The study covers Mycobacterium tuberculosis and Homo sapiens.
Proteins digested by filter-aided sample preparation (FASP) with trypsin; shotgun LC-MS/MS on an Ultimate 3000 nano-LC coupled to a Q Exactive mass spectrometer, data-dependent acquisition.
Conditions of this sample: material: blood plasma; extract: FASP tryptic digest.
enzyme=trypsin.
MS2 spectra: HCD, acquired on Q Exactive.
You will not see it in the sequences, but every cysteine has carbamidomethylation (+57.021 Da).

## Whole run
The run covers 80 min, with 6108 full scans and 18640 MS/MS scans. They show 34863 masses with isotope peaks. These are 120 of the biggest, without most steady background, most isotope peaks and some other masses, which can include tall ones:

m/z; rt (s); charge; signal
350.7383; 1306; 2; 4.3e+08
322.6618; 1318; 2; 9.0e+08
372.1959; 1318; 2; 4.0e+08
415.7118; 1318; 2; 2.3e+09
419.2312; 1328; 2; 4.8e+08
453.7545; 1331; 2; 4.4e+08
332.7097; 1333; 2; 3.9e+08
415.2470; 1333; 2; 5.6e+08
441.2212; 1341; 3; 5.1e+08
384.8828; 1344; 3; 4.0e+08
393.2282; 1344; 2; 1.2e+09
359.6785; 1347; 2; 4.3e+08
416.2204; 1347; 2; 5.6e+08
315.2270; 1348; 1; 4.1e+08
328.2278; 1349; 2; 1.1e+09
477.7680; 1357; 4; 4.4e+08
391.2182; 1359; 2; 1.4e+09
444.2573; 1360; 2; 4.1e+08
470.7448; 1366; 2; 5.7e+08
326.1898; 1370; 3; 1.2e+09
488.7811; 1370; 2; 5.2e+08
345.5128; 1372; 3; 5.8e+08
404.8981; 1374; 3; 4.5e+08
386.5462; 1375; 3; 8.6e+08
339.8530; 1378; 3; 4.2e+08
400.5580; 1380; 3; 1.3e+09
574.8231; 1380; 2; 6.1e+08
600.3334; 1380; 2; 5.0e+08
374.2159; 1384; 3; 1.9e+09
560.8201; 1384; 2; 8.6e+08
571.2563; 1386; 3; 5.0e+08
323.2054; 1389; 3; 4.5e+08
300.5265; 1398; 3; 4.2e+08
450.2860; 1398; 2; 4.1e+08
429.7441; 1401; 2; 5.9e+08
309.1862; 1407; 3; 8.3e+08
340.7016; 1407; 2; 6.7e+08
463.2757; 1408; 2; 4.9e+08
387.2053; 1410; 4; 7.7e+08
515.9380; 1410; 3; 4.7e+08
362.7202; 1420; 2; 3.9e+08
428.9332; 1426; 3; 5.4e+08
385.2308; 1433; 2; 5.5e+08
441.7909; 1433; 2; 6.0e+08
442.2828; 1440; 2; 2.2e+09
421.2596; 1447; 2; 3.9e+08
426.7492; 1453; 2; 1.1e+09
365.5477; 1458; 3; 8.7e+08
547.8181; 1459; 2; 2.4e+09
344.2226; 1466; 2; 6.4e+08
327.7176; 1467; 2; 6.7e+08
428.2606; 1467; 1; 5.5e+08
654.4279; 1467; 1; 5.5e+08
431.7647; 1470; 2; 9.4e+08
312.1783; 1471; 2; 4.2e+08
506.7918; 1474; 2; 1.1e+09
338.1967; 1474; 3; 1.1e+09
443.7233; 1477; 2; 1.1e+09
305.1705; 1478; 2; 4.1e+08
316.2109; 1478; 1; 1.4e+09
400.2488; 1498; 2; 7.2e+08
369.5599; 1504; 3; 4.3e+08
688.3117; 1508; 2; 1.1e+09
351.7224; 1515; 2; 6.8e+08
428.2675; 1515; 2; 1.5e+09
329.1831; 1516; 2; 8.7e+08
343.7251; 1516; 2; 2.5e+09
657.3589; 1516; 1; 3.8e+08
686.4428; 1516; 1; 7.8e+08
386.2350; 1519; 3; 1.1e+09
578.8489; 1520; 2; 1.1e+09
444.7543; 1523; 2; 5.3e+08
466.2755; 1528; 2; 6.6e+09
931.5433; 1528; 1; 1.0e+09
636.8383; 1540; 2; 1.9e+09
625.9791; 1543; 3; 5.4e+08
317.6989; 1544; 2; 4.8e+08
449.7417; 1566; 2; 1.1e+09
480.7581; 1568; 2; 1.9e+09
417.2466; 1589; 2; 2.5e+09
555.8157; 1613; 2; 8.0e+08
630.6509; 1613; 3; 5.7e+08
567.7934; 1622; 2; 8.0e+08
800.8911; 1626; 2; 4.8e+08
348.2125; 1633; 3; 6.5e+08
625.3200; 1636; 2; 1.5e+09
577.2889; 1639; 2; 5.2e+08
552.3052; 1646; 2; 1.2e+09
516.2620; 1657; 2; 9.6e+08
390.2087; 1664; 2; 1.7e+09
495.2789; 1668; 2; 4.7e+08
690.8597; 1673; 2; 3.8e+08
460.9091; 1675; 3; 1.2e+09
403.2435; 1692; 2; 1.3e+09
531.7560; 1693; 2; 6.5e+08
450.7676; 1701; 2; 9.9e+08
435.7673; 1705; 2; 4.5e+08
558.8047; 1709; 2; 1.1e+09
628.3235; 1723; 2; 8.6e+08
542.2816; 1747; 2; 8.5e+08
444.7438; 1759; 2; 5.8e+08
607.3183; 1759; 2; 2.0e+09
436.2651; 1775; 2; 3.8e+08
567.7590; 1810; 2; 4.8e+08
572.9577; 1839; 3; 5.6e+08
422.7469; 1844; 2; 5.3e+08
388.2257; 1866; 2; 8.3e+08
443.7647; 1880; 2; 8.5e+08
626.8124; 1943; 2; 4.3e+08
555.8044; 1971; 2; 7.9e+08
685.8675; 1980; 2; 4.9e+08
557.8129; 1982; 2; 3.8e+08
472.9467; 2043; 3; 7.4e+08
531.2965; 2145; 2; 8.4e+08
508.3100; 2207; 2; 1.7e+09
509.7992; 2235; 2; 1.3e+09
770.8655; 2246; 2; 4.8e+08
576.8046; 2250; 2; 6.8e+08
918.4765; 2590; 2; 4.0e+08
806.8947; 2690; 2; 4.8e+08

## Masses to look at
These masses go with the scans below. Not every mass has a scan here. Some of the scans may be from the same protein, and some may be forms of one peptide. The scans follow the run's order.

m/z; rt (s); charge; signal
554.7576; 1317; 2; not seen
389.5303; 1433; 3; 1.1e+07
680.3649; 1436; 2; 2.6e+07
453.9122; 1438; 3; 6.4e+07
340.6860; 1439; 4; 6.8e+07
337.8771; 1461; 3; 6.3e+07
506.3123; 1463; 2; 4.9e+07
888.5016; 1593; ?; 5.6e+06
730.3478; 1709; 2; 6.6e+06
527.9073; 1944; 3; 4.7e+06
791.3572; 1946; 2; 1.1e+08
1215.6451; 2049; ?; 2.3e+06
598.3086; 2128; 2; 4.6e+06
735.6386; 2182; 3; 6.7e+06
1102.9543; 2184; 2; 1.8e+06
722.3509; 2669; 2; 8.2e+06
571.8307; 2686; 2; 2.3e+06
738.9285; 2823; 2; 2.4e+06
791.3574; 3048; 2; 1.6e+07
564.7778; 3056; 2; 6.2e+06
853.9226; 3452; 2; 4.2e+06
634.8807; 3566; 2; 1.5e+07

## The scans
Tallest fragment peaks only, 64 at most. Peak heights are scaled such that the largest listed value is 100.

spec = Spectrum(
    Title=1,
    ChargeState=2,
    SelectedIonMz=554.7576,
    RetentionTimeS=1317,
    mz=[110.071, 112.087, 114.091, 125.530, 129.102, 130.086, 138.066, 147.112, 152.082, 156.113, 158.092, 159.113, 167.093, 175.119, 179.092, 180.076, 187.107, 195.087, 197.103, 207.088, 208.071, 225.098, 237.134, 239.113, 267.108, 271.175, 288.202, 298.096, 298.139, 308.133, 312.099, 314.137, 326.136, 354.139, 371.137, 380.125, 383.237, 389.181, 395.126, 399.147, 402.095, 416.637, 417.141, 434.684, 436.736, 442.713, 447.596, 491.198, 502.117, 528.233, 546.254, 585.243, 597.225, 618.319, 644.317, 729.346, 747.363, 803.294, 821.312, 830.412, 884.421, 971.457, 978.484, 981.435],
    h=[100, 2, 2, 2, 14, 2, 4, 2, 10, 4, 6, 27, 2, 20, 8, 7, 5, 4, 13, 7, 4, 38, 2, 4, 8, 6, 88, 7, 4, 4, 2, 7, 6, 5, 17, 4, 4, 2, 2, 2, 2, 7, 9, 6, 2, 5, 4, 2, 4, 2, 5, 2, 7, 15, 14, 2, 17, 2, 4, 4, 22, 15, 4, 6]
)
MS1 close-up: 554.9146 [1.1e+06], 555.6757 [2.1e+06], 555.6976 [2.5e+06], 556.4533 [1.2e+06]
Best candidate: HSHESQDLR
Assignment confidence: high, 99%
Source protein: Histidine-rich glycoprotein (HRG, P04196)
Peak labels:
- 110.071: immonium H
- 112.087: immonium R-NH3
- 158.092: y1-NH3
- 175.119: y1
- 197.103: a2
- 207.088: b2-H2O
- 225.098: b2
- 239.113: internal HE-CO
- 267.108: internal HE
- 271.175: y2-NH3
- 288.202: y2
- 354.139: internal SHE
- 442.713: y7(2+)
- 491.198: b4
- 618.319: y5
- 729.346: y6-H2O
- 747.363: y6
- 821.312: b7
- 884.421: y7
- 971.457: y8

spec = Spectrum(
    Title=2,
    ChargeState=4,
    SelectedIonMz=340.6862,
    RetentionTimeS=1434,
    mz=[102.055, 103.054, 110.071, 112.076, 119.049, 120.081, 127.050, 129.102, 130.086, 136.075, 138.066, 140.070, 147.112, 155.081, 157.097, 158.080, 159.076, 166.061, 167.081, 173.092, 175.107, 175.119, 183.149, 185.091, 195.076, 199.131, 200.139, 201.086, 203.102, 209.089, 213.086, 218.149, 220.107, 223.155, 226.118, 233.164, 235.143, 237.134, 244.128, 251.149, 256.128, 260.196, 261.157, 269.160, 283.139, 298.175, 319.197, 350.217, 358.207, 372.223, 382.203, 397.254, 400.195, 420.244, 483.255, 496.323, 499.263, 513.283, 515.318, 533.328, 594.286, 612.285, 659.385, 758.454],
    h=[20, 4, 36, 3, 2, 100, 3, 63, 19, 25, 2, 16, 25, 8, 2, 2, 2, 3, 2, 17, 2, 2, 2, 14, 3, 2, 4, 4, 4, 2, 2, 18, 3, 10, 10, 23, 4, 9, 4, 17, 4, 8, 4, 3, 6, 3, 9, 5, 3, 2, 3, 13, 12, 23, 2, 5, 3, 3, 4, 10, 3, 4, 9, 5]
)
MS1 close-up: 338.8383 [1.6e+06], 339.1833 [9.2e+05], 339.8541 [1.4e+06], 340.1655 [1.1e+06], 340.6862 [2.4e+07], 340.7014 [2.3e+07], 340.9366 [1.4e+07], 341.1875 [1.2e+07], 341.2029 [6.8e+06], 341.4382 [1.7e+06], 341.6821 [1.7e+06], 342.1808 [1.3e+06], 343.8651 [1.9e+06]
Best candidate: AETGDKVYVHLK
Assignment confidence: high, 99%
Source protein: Ceruloplasmin (CP, P00450)
Peak labels:
- 102.055: immonium E
- 110.071: immonium H
- 129.102: y1-H2O
- 130.086: y1-NH3
- 136.075: immonium Y
- 147.112: y1
- 173.092: a2
- 199.131: y3(2+)
- 201.086: b2
- 260.196: y2
- 350.217: internal VHL
- 397.254: y3
- 400.195: internal YVH
- 496.323: y4
- 499.263: internal VYVH
- 513.283: internal YVHL
- 659.385: y5
- 758.454: y6

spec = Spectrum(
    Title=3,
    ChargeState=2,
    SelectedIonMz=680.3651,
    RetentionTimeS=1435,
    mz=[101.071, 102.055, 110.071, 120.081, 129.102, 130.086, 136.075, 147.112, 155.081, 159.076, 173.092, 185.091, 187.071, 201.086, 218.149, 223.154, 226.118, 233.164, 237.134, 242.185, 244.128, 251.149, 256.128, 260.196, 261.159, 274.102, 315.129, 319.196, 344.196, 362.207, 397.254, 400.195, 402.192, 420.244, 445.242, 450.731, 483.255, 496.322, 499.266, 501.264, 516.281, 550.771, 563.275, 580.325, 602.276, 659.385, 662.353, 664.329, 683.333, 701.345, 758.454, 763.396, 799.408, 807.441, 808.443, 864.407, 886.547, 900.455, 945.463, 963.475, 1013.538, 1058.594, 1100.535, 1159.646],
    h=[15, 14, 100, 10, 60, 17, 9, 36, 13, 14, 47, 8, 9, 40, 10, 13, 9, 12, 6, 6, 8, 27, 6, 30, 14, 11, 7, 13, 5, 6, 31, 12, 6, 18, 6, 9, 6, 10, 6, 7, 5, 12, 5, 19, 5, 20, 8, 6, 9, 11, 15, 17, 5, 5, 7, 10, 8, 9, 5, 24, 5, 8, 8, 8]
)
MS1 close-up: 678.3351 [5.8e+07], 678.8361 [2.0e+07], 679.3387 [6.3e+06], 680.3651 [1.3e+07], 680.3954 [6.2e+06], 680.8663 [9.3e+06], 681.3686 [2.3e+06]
The same neutral mass as scan 2, at another charge and at about the same time. Recurring here: that scan's b2, y1, y2, y3, y4, y5 and y6.
Best candidate: AETGDKVYVHLK
Assignment confidence: high, 99%
Source protein: Ceruloplasmin (CP, P00450)
Peak labels:
- 102.055: immonium E
- 110.071: immonium H
- 129.102: y1-H2O
- 130.086: y1-NH3
- 136.075: immonium Y
- 147.112: y1
- 159.076: internal TG
- 173.092: a2
- 201.086: b2
- 223.154: internal HL-CO
- 237.134: internal VH
- 242.185: y2-H2O
- 244.128: internal DK
- 251.149: internal HL
- 260.196: y2
- 274.102: internal TGD
- 362.207: internal VYV
- 397.254: y3
- 400.195: internal YVH
- 496.322: y4
- 499.266: internal VYVH
- 550.771: b10(2+)
- 580.325: y10(2+)
- 602.276: b6
- 659.385: y5
- 683.333: b7-H2O
- 701.345: b7
- 758.454: y6
- 864.407: b8
- 886.547: y7
- 945.463: b9-H2O
- 963.475: b9
- 1058.594: y9
- 1100.535: b10
- 1159.646: y10

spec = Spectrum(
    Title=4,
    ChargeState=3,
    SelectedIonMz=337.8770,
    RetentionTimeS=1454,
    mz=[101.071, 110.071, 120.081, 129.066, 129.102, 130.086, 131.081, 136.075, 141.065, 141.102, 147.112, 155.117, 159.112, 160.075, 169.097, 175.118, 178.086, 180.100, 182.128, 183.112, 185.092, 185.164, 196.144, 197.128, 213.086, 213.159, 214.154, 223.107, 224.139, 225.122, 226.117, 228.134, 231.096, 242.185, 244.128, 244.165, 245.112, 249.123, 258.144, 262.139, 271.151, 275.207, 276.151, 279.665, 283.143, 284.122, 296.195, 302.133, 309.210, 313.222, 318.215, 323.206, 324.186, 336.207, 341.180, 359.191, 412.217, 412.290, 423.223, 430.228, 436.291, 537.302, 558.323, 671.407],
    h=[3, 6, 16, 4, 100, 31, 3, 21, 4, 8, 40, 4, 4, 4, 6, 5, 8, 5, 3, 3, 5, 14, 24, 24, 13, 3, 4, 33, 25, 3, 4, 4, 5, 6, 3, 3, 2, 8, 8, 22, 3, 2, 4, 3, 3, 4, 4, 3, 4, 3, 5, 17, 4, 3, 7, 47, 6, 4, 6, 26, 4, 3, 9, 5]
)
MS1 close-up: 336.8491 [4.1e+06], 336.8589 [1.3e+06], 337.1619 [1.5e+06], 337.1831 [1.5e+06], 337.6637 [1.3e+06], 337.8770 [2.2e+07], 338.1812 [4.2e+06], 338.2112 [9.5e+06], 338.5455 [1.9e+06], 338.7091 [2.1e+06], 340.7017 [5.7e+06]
Best candidate: QLVLKAPDK
Assignment confidence: high, 99%
Source protein: Alpha-1-antichymotrypsin (SERPINA3, P01011)
Peak labels:
- 101.071: a1
- 129.102: y1-H2O
- 130.086: y1-NH3
- 141.102: internal AP-CO
- 147.112: y1
- 169.097: internal AP
- 180.100: y3(2+)
- 185.092: internal PD-CO
- 185.164: internal LV-CO
- 213.086: internal PD
- 213.159: internal LV
- 214.154: a2
- 224.139: b2-H2O
- 225.122: b2-NH3
- 242.185: internal LK
- 244.128: y2-H2O
- 245.112: y2-NH3
- 262.139: y2
- 271.151: y5-NH3(2+)
- 279.665: y5(2+)
- 284.122: internal APD
- 313.222: a3
- 318.215: b6-H2O(2+)
- 323.206: b3-H2O
- 336.207: y6(2+)
- 341.180: y3-H2O
- 359.191: y3
- 412.217: y4-H2O
- 412.290: internal VLKA
- 430.228: y4
- 436.291: b4-H2O
- 558.323: y5
- 671.407: y6

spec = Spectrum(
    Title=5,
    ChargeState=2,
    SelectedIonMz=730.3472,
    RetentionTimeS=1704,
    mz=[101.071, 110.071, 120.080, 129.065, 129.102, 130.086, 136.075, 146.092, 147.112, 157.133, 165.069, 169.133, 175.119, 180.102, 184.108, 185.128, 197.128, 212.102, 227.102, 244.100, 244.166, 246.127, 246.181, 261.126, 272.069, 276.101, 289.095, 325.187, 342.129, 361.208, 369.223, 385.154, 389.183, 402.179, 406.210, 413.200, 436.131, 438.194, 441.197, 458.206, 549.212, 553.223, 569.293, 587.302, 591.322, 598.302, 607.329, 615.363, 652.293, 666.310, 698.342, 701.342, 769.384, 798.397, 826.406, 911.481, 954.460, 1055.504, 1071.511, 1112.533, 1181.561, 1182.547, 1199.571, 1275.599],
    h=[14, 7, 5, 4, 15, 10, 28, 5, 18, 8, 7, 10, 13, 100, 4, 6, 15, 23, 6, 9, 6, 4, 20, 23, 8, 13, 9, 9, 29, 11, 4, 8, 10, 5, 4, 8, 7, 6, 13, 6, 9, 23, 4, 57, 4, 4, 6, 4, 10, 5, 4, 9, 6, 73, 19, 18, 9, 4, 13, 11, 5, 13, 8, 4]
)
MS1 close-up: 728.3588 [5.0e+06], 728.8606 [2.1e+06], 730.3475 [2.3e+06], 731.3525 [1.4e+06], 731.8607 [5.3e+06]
Best candidate: LM[+15.9949]QCLPNPEDVK
Assignment confidence: high, 99%
Source protein: C4b-binding protein alpha chain (C4BPA, P04003)
Peak labels:
- 101.071: immonium Q
- 129.102: y1-H2O
- 130.086: y1-NH3
- 147.112: y1
- 197.128: b2-CH4SO
- 246.181: y2
- 261.126: b2
- 325.187: b3-CH4SO
- 342.129: internal PED
- 361.208: y3
- 389.183: b3
- 402.179: internal QCL
- 436.131: internal M[+15.9949]QC
- 438.194: internal PNPE
- 441.197: internal PEDV
- 549.212: b4
- 553.223: internal PNPED
- 569.293: y5-H2O
- 587.302: y5
- 598.302: b5-CH4SO
- 652.293: internal PNPEDV
- 701.342: y6
- 798.397: y7
- 911.481: y8
- 1071.511: y9
- 1181.561: y10-H2O
- 1182.547: y10-NH3
- 1199.571: y10

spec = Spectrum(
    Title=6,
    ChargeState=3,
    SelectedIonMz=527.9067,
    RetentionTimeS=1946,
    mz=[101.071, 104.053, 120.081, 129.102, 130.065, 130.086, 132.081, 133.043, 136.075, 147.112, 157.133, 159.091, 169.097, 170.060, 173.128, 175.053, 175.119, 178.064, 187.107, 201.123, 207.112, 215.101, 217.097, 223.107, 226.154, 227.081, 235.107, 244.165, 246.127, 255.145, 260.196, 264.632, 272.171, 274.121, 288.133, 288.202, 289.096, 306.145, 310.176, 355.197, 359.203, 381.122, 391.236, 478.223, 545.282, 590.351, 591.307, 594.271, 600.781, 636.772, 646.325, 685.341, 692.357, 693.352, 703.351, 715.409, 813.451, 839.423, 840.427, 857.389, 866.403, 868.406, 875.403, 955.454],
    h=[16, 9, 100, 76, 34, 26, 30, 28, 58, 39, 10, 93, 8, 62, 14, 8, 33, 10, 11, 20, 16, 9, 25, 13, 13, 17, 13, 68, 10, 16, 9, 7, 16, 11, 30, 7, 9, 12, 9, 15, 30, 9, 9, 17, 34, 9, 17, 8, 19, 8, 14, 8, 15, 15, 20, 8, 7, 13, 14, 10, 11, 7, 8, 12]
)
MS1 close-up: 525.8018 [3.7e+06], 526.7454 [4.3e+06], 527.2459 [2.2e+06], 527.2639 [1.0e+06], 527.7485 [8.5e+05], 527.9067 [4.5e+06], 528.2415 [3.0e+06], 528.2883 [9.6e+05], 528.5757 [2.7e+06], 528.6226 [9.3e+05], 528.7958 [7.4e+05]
Best candidate: FSAICQGDGTWSPR
Assignment confidence: high, 99%
Source protein: C4b-binding protein alpha chain (C4BPA, P04003)
Peak labels:
- 101.071: immonium Q
- 120.081: immonium F
- 133.043: immonium C(cam)
- 159.091: immonium W
- 175.119: y1
- 207.112: a2
- 217.097: b2-H2O
- 235.107: b2
- 255.145: y2-NH3
- 264.632: y4-NH3(2+)
- 272.171: y2
- 288.133: b3-H2O
- 306.145: b3
- 359.203: y3
- 545.282: y4
- 646.325: y5
- 685.341: y6-H2O
- 703.351: y6
- 857.389: y8-H2O
- 875.403: y8

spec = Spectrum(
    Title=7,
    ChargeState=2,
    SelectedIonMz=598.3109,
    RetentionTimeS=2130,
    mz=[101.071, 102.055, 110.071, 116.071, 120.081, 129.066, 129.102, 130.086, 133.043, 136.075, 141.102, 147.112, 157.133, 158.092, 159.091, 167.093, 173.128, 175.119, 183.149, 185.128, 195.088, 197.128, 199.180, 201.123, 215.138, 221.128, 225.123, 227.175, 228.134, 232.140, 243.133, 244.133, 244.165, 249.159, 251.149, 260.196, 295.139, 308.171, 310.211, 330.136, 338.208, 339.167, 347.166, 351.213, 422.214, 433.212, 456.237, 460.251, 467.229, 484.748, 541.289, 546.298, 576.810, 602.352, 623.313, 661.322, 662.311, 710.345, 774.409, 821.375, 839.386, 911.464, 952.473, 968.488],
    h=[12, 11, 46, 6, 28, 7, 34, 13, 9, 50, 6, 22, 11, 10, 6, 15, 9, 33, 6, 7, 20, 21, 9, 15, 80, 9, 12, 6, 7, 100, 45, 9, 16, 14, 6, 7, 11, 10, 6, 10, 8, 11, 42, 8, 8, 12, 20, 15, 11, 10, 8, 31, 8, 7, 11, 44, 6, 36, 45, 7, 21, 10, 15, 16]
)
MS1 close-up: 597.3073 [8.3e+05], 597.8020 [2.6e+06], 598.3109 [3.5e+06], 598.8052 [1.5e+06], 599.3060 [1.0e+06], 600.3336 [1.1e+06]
Best candidate: [+43.0058]-ALGHLDLSGNR
Assignment confidence: fairly high, 85%
Source protein: Leucine-rich alpha-2-glycoprotein (LRG1, P02750)
Peak labels:
- 110.071: immonium H
- 158.092: y1-NH3
- 175.119: y1
- 228.134: b2
- 308.171: internal LGH
- 422.214: b4
- 433.212: y4
- 456.237: y8(2+)
- 484.748: y9(2+)
- 541.289: y10(2+)
- 546.298: y5
- 661.322: y6
- 774.409: y7
- 911.464: y8
- 968.488: y9

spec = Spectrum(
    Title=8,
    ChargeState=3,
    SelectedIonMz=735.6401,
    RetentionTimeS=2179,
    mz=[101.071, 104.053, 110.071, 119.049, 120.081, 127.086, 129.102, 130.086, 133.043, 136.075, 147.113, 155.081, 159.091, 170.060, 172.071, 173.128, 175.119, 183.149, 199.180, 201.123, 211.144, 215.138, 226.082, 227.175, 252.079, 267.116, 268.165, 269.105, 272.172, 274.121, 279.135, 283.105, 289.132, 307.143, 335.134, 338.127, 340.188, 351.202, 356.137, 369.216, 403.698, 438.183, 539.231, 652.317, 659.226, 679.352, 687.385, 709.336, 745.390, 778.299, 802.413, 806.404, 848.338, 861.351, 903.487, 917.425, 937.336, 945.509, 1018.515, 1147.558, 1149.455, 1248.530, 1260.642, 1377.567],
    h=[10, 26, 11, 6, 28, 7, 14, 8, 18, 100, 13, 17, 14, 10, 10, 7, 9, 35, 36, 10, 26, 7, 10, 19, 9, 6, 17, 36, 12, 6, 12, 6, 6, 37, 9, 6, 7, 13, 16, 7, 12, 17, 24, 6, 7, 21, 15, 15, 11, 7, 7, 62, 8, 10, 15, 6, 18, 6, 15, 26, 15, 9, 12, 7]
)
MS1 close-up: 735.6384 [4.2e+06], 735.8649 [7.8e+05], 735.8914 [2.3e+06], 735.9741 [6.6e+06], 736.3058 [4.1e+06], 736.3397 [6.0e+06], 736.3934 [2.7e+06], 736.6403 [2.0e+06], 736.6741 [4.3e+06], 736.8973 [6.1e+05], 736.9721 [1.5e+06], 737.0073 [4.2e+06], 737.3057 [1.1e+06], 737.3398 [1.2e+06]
Best candidate: MHSMN[+0.9840]GFMYGNQPGLTMCK
Assignment confidence: fairly high, 95%
Source protein: Ceruloplasmin (CP, P00450)
Peak labels:
- 101.071: immonium Q
- 104.053: immonium M
- 110.071: immonium H
- 120.081: immonium F
- 127.086: internal PG-CO
- 129.102: y1-H2O
- 130.086: y1-NH3
- 133.043: immonium C(cam)
- 136.075: immonium Y
- 147.113: y1
- 155.081: internal PG
- 172.071: internal GN
- 215.138: internal LT
- 268.165: internal PGL
- 269.105: b2
- 289.132: y2-H2O
- 307.143: y2
- 335.134: internal YGN
- 338.127: b3-H2O
- 356.137: b3
- 403.698: y7(2+)
- 438.183: y3
- 539.231: y4
- 652.317: y5
- 659.226: b6
- 709.336: y6
- 917.425: y8-NH3
- 937.336: b8

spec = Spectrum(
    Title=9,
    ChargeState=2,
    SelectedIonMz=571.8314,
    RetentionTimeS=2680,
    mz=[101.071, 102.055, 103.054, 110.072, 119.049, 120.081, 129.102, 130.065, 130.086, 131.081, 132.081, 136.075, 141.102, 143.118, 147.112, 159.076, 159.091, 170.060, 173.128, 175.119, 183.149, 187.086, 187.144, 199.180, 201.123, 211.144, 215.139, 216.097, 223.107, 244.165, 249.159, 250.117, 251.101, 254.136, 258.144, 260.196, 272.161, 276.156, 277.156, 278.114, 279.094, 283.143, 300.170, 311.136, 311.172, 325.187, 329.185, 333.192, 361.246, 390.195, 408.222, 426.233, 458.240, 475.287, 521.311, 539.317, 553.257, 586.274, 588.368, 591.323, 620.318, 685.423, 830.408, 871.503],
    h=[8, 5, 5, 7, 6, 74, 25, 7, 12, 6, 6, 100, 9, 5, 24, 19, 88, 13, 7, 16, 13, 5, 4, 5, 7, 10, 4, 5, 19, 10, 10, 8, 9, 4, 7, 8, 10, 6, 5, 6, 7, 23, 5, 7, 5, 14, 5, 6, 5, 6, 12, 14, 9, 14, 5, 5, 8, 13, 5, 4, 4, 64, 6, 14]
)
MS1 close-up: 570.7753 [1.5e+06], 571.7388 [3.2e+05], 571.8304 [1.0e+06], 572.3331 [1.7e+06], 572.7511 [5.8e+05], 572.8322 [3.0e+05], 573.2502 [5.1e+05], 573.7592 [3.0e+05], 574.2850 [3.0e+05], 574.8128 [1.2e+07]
Best candidate: TGLWPINTLK
Assignment confidence: high, 99%
Source protein: Beta-2-glycoprotein 1 (APOH, P02749)
Peak labels:
- 129.102: y1-H2O
- 130.086: y1-NH3
- 131.081: a2
- 147.112: y1
- 159.076: b2
- 159.091: immonium W
- 244.165: a3
- 260.196: y2
- 272.161: b3
- 325.187: internal PIN
- 361.246: y3
- 426.233: internal PINT
- 458.240: b4
- 475.287: y4
- 521.311: y9(2+)
- 539.317: internal PINTL
- 588.368: y5
- 685.423: y6
- 871.503: y7

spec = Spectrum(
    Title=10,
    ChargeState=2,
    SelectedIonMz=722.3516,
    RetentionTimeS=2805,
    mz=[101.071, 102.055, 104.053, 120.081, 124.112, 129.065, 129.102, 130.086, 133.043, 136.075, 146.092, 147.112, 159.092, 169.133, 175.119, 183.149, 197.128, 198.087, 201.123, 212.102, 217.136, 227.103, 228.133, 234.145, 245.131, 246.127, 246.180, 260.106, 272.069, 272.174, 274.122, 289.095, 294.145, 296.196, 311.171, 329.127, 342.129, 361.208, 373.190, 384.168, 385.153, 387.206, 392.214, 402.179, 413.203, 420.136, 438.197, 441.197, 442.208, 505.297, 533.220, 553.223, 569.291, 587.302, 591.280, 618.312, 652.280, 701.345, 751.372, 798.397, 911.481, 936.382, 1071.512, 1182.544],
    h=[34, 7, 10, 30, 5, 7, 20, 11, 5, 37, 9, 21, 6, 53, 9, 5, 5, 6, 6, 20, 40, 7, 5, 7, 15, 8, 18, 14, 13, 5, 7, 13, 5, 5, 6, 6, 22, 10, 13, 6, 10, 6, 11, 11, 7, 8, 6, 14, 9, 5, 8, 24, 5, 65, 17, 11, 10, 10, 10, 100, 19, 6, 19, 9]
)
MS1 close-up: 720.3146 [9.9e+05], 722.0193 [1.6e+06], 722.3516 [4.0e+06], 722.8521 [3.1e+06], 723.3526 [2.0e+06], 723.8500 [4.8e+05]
Relative to scan 5, the neutral mass is about 15.99 Da lighter. The peaks in common include scan 5's y1, y2, y3, y5, y6, y7, y8 and y9. Shifted by that mass: that scan's b2 to 245.131, b3 to 373.190, b4 to 533.220.
Best candidate: LMQCLPNPEDVK
Assignment confidence: high, 99%
Source protein: C4b-binding protein alpha chain (C4BPA, P04003)
Peak labels:
- 101.071: immonium Q
- 102.055: immonium E
- 104.053: immonium M
- 129.102: y1-H2O
- 130.086: y1-NH3
- 133.043: immonium C(cam)
- 147.112: y1
- 212.102: internal PN
- 217.136: a2
- 227.103: internal PE
- 245.131: b2
- 246.127: internal CL-CO
- 246.180: y2
- 260.106: internal MQ
- 274.122: internal CL
- 289.095: internal QC
- 342.129: internal PED
- 361.208: y3
- 373.190: b3
- 402.179: internal QCL
- 420.136: internal MQC
- 438.197: internal PNPE
- 441.197: internal PEDV
- 533.220: b4
- 553.223: internal PNPED
- 569.291: y5-H2O
- 587.302: y5
- 591.280: y10-H2O(2+)
- 701.345: y6
- 798.397: y7
- 911.481: y8
- 1071.512: y9
- 1182.544: y10-NH3

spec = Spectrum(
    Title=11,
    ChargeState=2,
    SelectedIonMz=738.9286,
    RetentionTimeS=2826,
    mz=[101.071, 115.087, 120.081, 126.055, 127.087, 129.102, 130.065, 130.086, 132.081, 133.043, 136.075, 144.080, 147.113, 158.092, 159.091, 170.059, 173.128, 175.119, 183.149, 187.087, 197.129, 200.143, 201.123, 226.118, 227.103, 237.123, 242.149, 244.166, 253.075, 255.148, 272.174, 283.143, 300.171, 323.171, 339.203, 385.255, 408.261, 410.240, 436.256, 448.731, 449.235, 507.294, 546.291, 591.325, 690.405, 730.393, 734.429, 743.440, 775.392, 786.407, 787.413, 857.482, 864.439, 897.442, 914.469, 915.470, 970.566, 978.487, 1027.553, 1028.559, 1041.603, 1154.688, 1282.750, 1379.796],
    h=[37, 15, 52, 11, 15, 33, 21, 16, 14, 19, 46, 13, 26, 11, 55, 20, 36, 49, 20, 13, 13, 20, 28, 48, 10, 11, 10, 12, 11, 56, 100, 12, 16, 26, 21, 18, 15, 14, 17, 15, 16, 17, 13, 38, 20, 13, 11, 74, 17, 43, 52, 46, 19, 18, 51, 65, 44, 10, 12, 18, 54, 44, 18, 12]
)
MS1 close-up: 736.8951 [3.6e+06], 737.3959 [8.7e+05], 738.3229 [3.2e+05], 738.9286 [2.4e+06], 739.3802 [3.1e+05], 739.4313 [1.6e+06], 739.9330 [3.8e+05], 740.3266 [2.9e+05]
Best candidate: PPQLALNPSALLSR
Assignment confidence: high, 99%
Source protein: Fetuin-B (FETUB, Q9UGM5)
Peak labels:
- 101.071: immonium Q
- 158.092: y1-NH3
- 175.119: y1
- 323.171: b3
- 339.203: internal PQL
- 408.261: a4
- 410.240: internal PQLA
- 436.256: b4
- 507.294: b5
- 690.405: y13(2+)
- 743.440: y7
- 857.482: y8
- 970.566: y9
- 1041.603: y10
- 1154.688: y11
- 1282.750: y12
- 1379.796: y13

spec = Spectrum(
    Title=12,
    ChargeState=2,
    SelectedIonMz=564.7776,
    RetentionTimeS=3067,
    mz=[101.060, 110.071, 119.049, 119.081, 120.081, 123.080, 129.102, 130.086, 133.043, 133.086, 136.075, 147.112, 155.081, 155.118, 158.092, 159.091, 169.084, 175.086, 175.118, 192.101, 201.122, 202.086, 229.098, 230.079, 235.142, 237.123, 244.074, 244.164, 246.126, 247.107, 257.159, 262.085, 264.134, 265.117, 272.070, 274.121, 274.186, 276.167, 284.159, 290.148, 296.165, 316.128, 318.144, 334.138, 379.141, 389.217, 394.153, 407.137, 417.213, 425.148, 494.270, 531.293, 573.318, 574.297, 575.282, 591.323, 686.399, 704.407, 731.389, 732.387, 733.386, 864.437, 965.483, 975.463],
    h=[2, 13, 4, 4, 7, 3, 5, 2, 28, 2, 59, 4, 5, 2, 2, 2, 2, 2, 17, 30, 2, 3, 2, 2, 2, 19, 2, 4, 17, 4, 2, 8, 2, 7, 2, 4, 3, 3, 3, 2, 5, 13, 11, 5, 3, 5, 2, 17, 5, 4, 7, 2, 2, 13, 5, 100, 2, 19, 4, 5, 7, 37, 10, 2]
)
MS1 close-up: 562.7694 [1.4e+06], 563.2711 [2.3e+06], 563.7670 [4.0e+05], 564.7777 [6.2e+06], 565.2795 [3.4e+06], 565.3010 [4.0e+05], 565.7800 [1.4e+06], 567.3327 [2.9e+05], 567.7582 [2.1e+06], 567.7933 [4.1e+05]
Best candidate: YTCLPGYVR
Assignment confidence: high, 99%
Source protein: C4b-binding protein alpha chain (C4BPA, P04003)
Peak labels:
- 133.043: immonium C(cam)
- 136.075: immonium Y
- 155.081: internal PG
- 158.092: y1-NH3
- 175.118: y1
- 237.123: a2
- 244.074: internal TC-H2O
- 246.126: internal CL-CO
- 247.107: b2-H2O
- 257.159: y2-NH3
- 262.085: internal TC
- 265.117: b2
- 274.121: internal CL
- 274.186: y2
- 296.165: y5(2+)
- 318.144: internal PGY
- 407.137: b3-H2O
- 417.213: internal PGYV
- 425.148: b3
- 494.270: y4
- 574.297: y5-NH3
- 591.323: y5
- 704.407: y6
- 864.437: y7
- 965.483: y8

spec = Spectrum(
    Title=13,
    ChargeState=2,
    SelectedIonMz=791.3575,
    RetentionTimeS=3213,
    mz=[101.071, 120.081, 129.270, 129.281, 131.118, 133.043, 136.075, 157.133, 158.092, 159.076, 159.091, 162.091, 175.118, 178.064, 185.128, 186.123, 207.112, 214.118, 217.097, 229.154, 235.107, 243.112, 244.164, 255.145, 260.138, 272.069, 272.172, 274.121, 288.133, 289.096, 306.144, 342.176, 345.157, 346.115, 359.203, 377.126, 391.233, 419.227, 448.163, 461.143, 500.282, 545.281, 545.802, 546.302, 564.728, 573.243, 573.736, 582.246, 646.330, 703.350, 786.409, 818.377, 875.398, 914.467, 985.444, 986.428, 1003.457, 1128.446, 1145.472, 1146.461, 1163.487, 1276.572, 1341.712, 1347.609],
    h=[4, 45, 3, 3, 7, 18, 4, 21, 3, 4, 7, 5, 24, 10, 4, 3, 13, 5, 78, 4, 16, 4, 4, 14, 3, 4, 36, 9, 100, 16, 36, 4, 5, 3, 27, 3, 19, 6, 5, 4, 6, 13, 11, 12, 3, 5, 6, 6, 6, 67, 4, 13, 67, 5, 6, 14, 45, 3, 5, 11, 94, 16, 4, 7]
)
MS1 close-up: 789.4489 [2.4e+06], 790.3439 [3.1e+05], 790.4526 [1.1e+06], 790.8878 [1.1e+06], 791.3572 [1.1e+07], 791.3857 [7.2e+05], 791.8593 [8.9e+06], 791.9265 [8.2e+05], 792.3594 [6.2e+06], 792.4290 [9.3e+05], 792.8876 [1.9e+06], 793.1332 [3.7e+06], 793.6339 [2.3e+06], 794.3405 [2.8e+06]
Same neutral mass as scan 6, at another charge, but 21 min later. Recurring here: that scan's b3, y1, y2, y3, y4, y5, y6 and y8.
Best candidate: FSAICQGDGTWSPR
Assignment confidence: high, 99%
Source protein: C4b-binding protein alpha chain (C4BPA, P04003)
Peak labels:
- 101.071: immonium Q
- 120.081: immonium F
- 133.043: immonium C(cam)
- 157.133: internal AI-CO
- 158.092: y1-NH3
- 159.076: internal SA
- 159.091: immonium W
- 175.118: y1
- 185.128: internal AI
- 207.112: a2
- 217.097: b2-H2O
- 235.107: b2
- 255.145: y2-NH3
- 272.172: y2
- 274.121: internal IC
- 288.133: b3-H2O
- 289.096: internal CQ
- 306.144: b3
- 342.176: y3-NH3
- 345.157: internal AIC
- 346.115: internal CQG
- 359.203: y3
- 391.233: a4
- 419.227: b4
- 461.143: internal CQGD
- 545.281: y4
- 573.243: y10-H2O(2+)
- 573.736: y10-NH3(2+)
- 582.246: y10(2+)
- 646.330: y5
- 703.350: y6
- 818.377: y7
- 875.398: y8
- 985.444: y9-H2O
- 986.428: y9-NH3
- 1003.457: y9
- 1145.472: y10-H2O
- 1146.461: y10-NH3
- 1163.487: y10
- 1276.572: y11
- 1347.609: y12

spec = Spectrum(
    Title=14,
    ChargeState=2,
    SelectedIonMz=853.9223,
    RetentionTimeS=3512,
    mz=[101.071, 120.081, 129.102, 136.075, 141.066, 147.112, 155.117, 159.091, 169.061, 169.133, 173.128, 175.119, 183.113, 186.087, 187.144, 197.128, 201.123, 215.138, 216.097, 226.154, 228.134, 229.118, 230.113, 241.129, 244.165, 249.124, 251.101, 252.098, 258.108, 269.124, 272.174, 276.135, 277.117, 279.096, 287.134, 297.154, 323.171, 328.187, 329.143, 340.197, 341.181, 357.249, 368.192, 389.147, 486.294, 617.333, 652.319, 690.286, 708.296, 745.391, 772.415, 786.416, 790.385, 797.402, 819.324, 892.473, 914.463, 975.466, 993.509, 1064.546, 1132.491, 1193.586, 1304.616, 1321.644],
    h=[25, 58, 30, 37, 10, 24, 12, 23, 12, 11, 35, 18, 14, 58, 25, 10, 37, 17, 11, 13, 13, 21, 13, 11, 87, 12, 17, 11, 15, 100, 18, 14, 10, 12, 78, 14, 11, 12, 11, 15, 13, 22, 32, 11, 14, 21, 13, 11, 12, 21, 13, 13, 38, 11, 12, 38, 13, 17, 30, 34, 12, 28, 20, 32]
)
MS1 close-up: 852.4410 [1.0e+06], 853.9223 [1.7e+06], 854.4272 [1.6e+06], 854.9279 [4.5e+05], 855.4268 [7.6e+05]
Best candidate: ANTVQEATFQMELPK
Assignment confidence: high, 99%
Source protein: Inter-alpha-trypsin inhibitor heavy chain H4 (ITIH4, Q14624)
Peak labels:
- 101.071: immonium Q
- 120.081: immonium F
- 129.102: y1-H2O
- 147.112: y1
- 169.061: b2-NH3
- 173.128: internal TV-CO
- 183.113: internal TV-H2O
- 186.087: b2
- 201.123: internal TV
- 216.097: internal NT
- 226.154: y2-H2O
- 228.134: internal VQ
- 230.113: internal QE-CO
- 244.165: y2
- 249.124: internal TF
- 258.108: internal QE
- 269.124: b3-H2O
- 276.135: internal FQ
- 287.134: b3
- 329.143: internal QEA
- 357.249: y3
- 368.192: b4-H2O
- 389.147: internal QME
- 486.294: y4
- 617.333: y5
- 652.319: y11-H2O(2+)
- 745.391: y6
- 993.509: y8
- 1064.546: y9
- 1193.586: y10
- 1304.616: y11-NH3
- 1321.644: y11

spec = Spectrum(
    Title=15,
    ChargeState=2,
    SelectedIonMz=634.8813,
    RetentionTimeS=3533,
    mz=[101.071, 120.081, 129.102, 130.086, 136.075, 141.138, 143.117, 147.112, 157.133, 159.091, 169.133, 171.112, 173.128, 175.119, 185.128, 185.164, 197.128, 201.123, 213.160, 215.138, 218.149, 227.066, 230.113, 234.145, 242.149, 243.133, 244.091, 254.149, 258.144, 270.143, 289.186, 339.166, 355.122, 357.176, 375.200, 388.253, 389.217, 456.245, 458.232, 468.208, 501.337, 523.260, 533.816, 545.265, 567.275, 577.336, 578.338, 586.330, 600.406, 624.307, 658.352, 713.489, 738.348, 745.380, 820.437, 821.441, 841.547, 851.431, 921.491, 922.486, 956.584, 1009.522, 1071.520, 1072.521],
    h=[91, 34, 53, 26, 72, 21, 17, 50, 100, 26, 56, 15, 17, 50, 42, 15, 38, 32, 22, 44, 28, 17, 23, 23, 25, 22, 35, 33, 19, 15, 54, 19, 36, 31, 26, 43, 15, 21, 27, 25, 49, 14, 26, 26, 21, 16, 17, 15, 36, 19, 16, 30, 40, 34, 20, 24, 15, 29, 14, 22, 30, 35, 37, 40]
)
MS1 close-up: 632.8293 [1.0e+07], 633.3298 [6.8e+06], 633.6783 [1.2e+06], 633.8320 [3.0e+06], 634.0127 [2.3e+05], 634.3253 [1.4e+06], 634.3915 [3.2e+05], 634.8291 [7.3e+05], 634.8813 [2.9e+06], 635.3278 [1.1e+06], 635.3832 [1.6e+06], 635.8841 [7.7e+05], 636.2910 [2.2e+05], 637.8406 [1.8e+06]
Best candidate: ALQDQLVLVAAK
Assignment confidence: high, 99%
Source protein: Angiotensinogen (AGT, P01019)
Peak labels:
- 101.071: immonium Q
- 129.102: y1-H2O
- 130.086: y1-NH3
- 147.112: y1
- 157.133: a2
- 185.128: b2
- 201.123: y2-NH3
- 218.149: y2
- 242.149: internal VAA
- 289.186: y3
- 357.176: internal LQD
- 388.253: y4
- 456.245: internal DQLV
- 501.337: y5
- 533.816: y10-H2O(2+)
- 600.406: y6
- 713.489: y7
- 841.547: y8

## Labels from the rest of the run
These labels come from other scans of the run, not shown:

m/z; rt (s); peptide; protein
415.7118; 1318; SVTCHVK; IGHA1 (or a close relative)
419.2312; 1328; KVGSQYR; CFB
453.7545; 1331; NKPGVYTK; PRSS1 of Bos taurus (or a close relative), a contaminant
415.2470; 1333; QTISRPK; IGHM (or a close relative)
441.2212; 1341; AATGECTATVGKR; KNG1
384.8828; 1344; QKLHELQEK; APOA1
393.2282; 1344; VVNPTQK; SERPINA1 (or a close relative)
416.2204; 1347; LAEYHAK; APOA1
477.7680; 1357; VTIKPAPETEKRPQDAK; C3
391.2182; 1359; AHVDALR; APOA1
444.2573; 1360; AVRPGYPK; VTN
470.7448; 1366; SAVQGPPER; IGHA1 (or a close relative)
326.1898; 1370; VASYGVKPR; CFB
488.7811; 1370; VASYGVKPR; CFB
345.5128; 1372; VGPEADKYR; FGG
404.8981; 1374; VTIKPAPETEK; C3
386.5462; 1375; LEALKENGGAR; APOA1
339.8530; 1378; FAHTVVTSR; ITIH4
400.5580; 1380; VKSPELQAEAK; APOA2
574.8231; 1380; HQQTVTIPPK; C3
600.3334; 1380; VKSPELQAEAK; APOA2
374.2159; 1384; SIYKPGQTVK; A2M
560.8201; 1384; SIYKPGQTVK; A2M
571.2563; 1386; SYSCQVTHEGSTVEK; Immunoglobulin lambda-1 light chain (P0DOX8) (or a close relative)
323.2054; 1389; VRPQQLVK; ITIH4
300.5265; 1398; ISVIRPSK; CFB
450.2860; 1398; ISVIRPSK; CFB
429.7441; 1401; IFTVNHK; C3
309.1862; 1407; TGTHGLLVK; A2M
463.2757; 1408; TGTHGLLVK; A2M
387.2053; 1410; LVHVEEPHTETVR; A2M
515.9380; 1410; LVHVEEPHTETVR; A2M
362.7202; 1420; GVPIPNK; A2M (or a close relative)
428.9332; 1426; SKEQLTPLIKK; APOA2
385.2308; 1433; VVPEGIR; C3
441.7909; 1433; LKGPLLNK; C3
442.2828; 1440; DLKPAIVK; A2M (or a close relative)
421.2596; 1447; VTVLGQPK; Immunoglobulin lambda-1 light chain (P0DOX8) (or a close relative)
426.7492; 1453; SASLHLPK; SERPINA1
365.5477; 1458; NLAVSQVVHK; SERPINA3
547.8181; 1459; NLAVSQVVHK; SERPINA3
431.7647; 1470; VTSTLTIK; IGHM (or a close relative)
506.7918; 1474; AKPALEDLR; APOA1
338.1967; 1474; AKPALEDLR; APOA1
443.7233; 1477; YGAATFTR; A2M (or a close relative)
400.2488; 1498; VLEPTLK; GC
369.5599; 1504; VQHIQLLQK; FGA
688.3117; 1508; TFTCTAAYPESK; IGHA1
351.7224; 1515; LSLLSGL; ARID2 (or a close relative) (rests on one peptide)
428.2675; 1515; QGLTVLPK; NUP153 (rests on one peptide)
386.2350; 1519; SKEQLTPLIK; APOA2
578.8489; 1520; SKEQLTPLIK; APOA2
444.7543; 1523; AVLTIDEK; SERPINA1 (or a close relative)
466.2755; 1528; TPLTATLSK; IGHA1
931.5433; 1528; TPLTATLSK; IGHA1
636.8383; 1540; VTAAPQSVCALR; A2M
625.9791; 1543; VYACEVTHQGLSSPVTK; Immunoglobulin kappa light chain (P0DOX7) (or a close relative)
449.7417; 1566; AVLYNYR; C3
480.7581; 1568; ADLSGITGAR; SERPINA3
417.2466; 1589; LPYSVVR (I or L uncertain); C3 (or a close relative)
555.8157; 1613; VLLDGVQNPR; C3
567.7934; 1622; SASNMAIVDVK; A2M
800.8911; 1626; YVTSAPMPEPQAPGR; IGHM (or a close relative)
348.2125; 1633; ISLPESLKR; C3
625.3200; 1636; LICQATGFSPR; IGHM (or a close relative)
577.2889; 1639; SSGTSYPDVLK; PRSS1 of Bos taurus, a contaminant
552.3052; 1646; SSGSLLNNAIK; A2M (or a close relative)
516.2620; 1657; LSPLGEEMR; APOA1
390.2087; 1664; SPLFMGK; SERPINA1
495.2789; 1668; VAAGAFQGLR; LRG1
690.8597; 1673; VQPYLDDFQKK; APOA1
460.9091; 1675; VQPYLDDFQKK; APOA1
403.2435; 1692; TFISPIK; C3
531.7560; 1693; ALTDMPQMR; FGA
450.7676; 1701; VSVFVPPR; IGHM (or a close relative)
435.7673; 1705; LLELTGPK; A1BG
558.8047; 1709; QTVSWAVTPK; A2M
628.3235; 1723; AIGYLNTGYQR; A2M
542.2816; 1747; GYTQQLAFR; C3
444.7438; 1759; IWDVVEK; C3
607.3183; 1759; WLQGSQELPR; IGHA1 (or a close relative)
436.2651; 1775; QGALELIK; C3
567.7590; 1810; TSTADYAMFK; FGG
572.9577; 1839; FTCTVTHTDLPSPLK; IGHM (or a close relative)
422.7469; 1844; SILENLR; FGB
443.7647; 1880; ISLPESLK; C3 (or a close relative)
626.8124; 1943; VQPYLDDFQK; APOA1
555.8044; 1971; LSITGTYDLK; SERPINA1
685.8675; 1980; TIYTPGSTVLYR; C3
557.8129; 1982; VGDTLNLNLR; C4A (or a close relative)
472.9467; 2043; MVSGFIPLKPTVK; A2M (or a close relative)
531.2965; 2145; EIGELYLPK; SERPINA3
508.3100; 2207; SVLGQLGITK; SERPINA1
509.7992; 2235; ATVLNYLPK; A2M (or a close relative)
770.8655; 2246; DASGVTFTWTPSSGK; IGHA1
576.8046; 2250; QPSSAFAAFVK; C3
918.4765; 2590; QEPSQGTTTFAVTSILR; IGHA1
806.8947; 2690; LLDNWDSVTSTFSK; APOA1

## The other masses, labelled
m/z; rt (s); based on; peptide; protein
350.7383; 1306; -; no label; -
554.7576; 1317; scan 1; HSHESQDLR; HRG
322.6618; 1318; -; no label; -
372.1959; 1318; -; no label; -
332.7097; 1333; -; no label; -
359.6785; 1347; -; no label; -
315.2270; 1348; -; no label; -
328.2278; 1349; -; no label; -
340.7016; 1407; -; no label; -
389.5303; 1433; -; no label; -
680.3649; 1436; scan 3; AETGDKVYVHLK; CP
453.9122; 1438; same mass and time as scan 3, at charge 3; AETGDKVYVHLK; CP
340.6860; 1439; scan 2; AETGDKVYVHLK; CP
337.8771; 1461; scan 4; QLVLKAPDK; SERPINA3
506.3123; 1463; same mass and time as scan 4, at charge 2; QLVLKAPDK; SERPINA3
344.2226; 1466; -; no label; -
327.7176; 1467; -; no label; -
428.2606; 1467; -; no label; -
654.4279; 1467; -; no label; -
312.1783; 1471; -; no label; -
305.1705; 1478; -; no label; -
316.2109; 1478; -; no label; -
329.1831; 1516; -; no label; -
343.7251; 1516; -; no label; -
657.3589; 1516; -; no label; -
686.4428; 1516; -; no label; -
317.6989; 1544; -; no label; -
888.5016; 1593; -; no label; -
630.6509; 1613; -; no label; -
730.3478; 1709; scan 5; LM[+15.9949]QCLPNPEDVK; C4BPA
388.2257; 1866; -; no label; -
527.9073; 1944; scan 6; FSAICQGDGTWSPR; C4BPA
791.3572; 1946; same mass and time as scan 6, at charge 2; FSAICQGDGTWSPR; C4BPA
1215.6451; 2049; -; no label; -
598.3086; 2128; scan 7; [+43.0058]-ALGHLDLSGNR; LRG1
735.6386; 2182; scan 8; MHSMN[+0.9840]GFMYGNQPGLTMCK; CP
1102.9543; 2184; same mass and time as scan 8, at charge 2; MHSMN[+0.9840]GFMYGNQPGLTMCK; CP
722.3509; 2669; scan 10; LMQCLPNPEDVK; C4BPA
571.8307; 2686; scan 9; TGLWPINTLK; APOH
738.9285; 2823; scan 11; PPQLALNPSALLSR; FETUB
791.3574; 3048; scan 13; FSAICQGDGTWSPR; C4BPA
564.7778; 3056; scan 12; YTCLPGYVR; C4BPA
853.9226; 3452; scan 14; ANTVQEATFQMELPK; ITIH4
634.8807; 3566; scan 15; ALQDQLVLVAAK; AGT

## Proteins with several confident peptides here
- Scans 2, 3 and 8: 2 peptides of Ceruloplasmin (CP, P00450). These scans cover residues 99-110 and 620-638 of its 1065 residues.
- Scans 5, 6, 10, 12 and 13: 3 peptides of C4b-binding protein alpha chain (C4BPA, P04003). These scans cover residues 79-87, 405-418 and 555-566 of its 597 residues.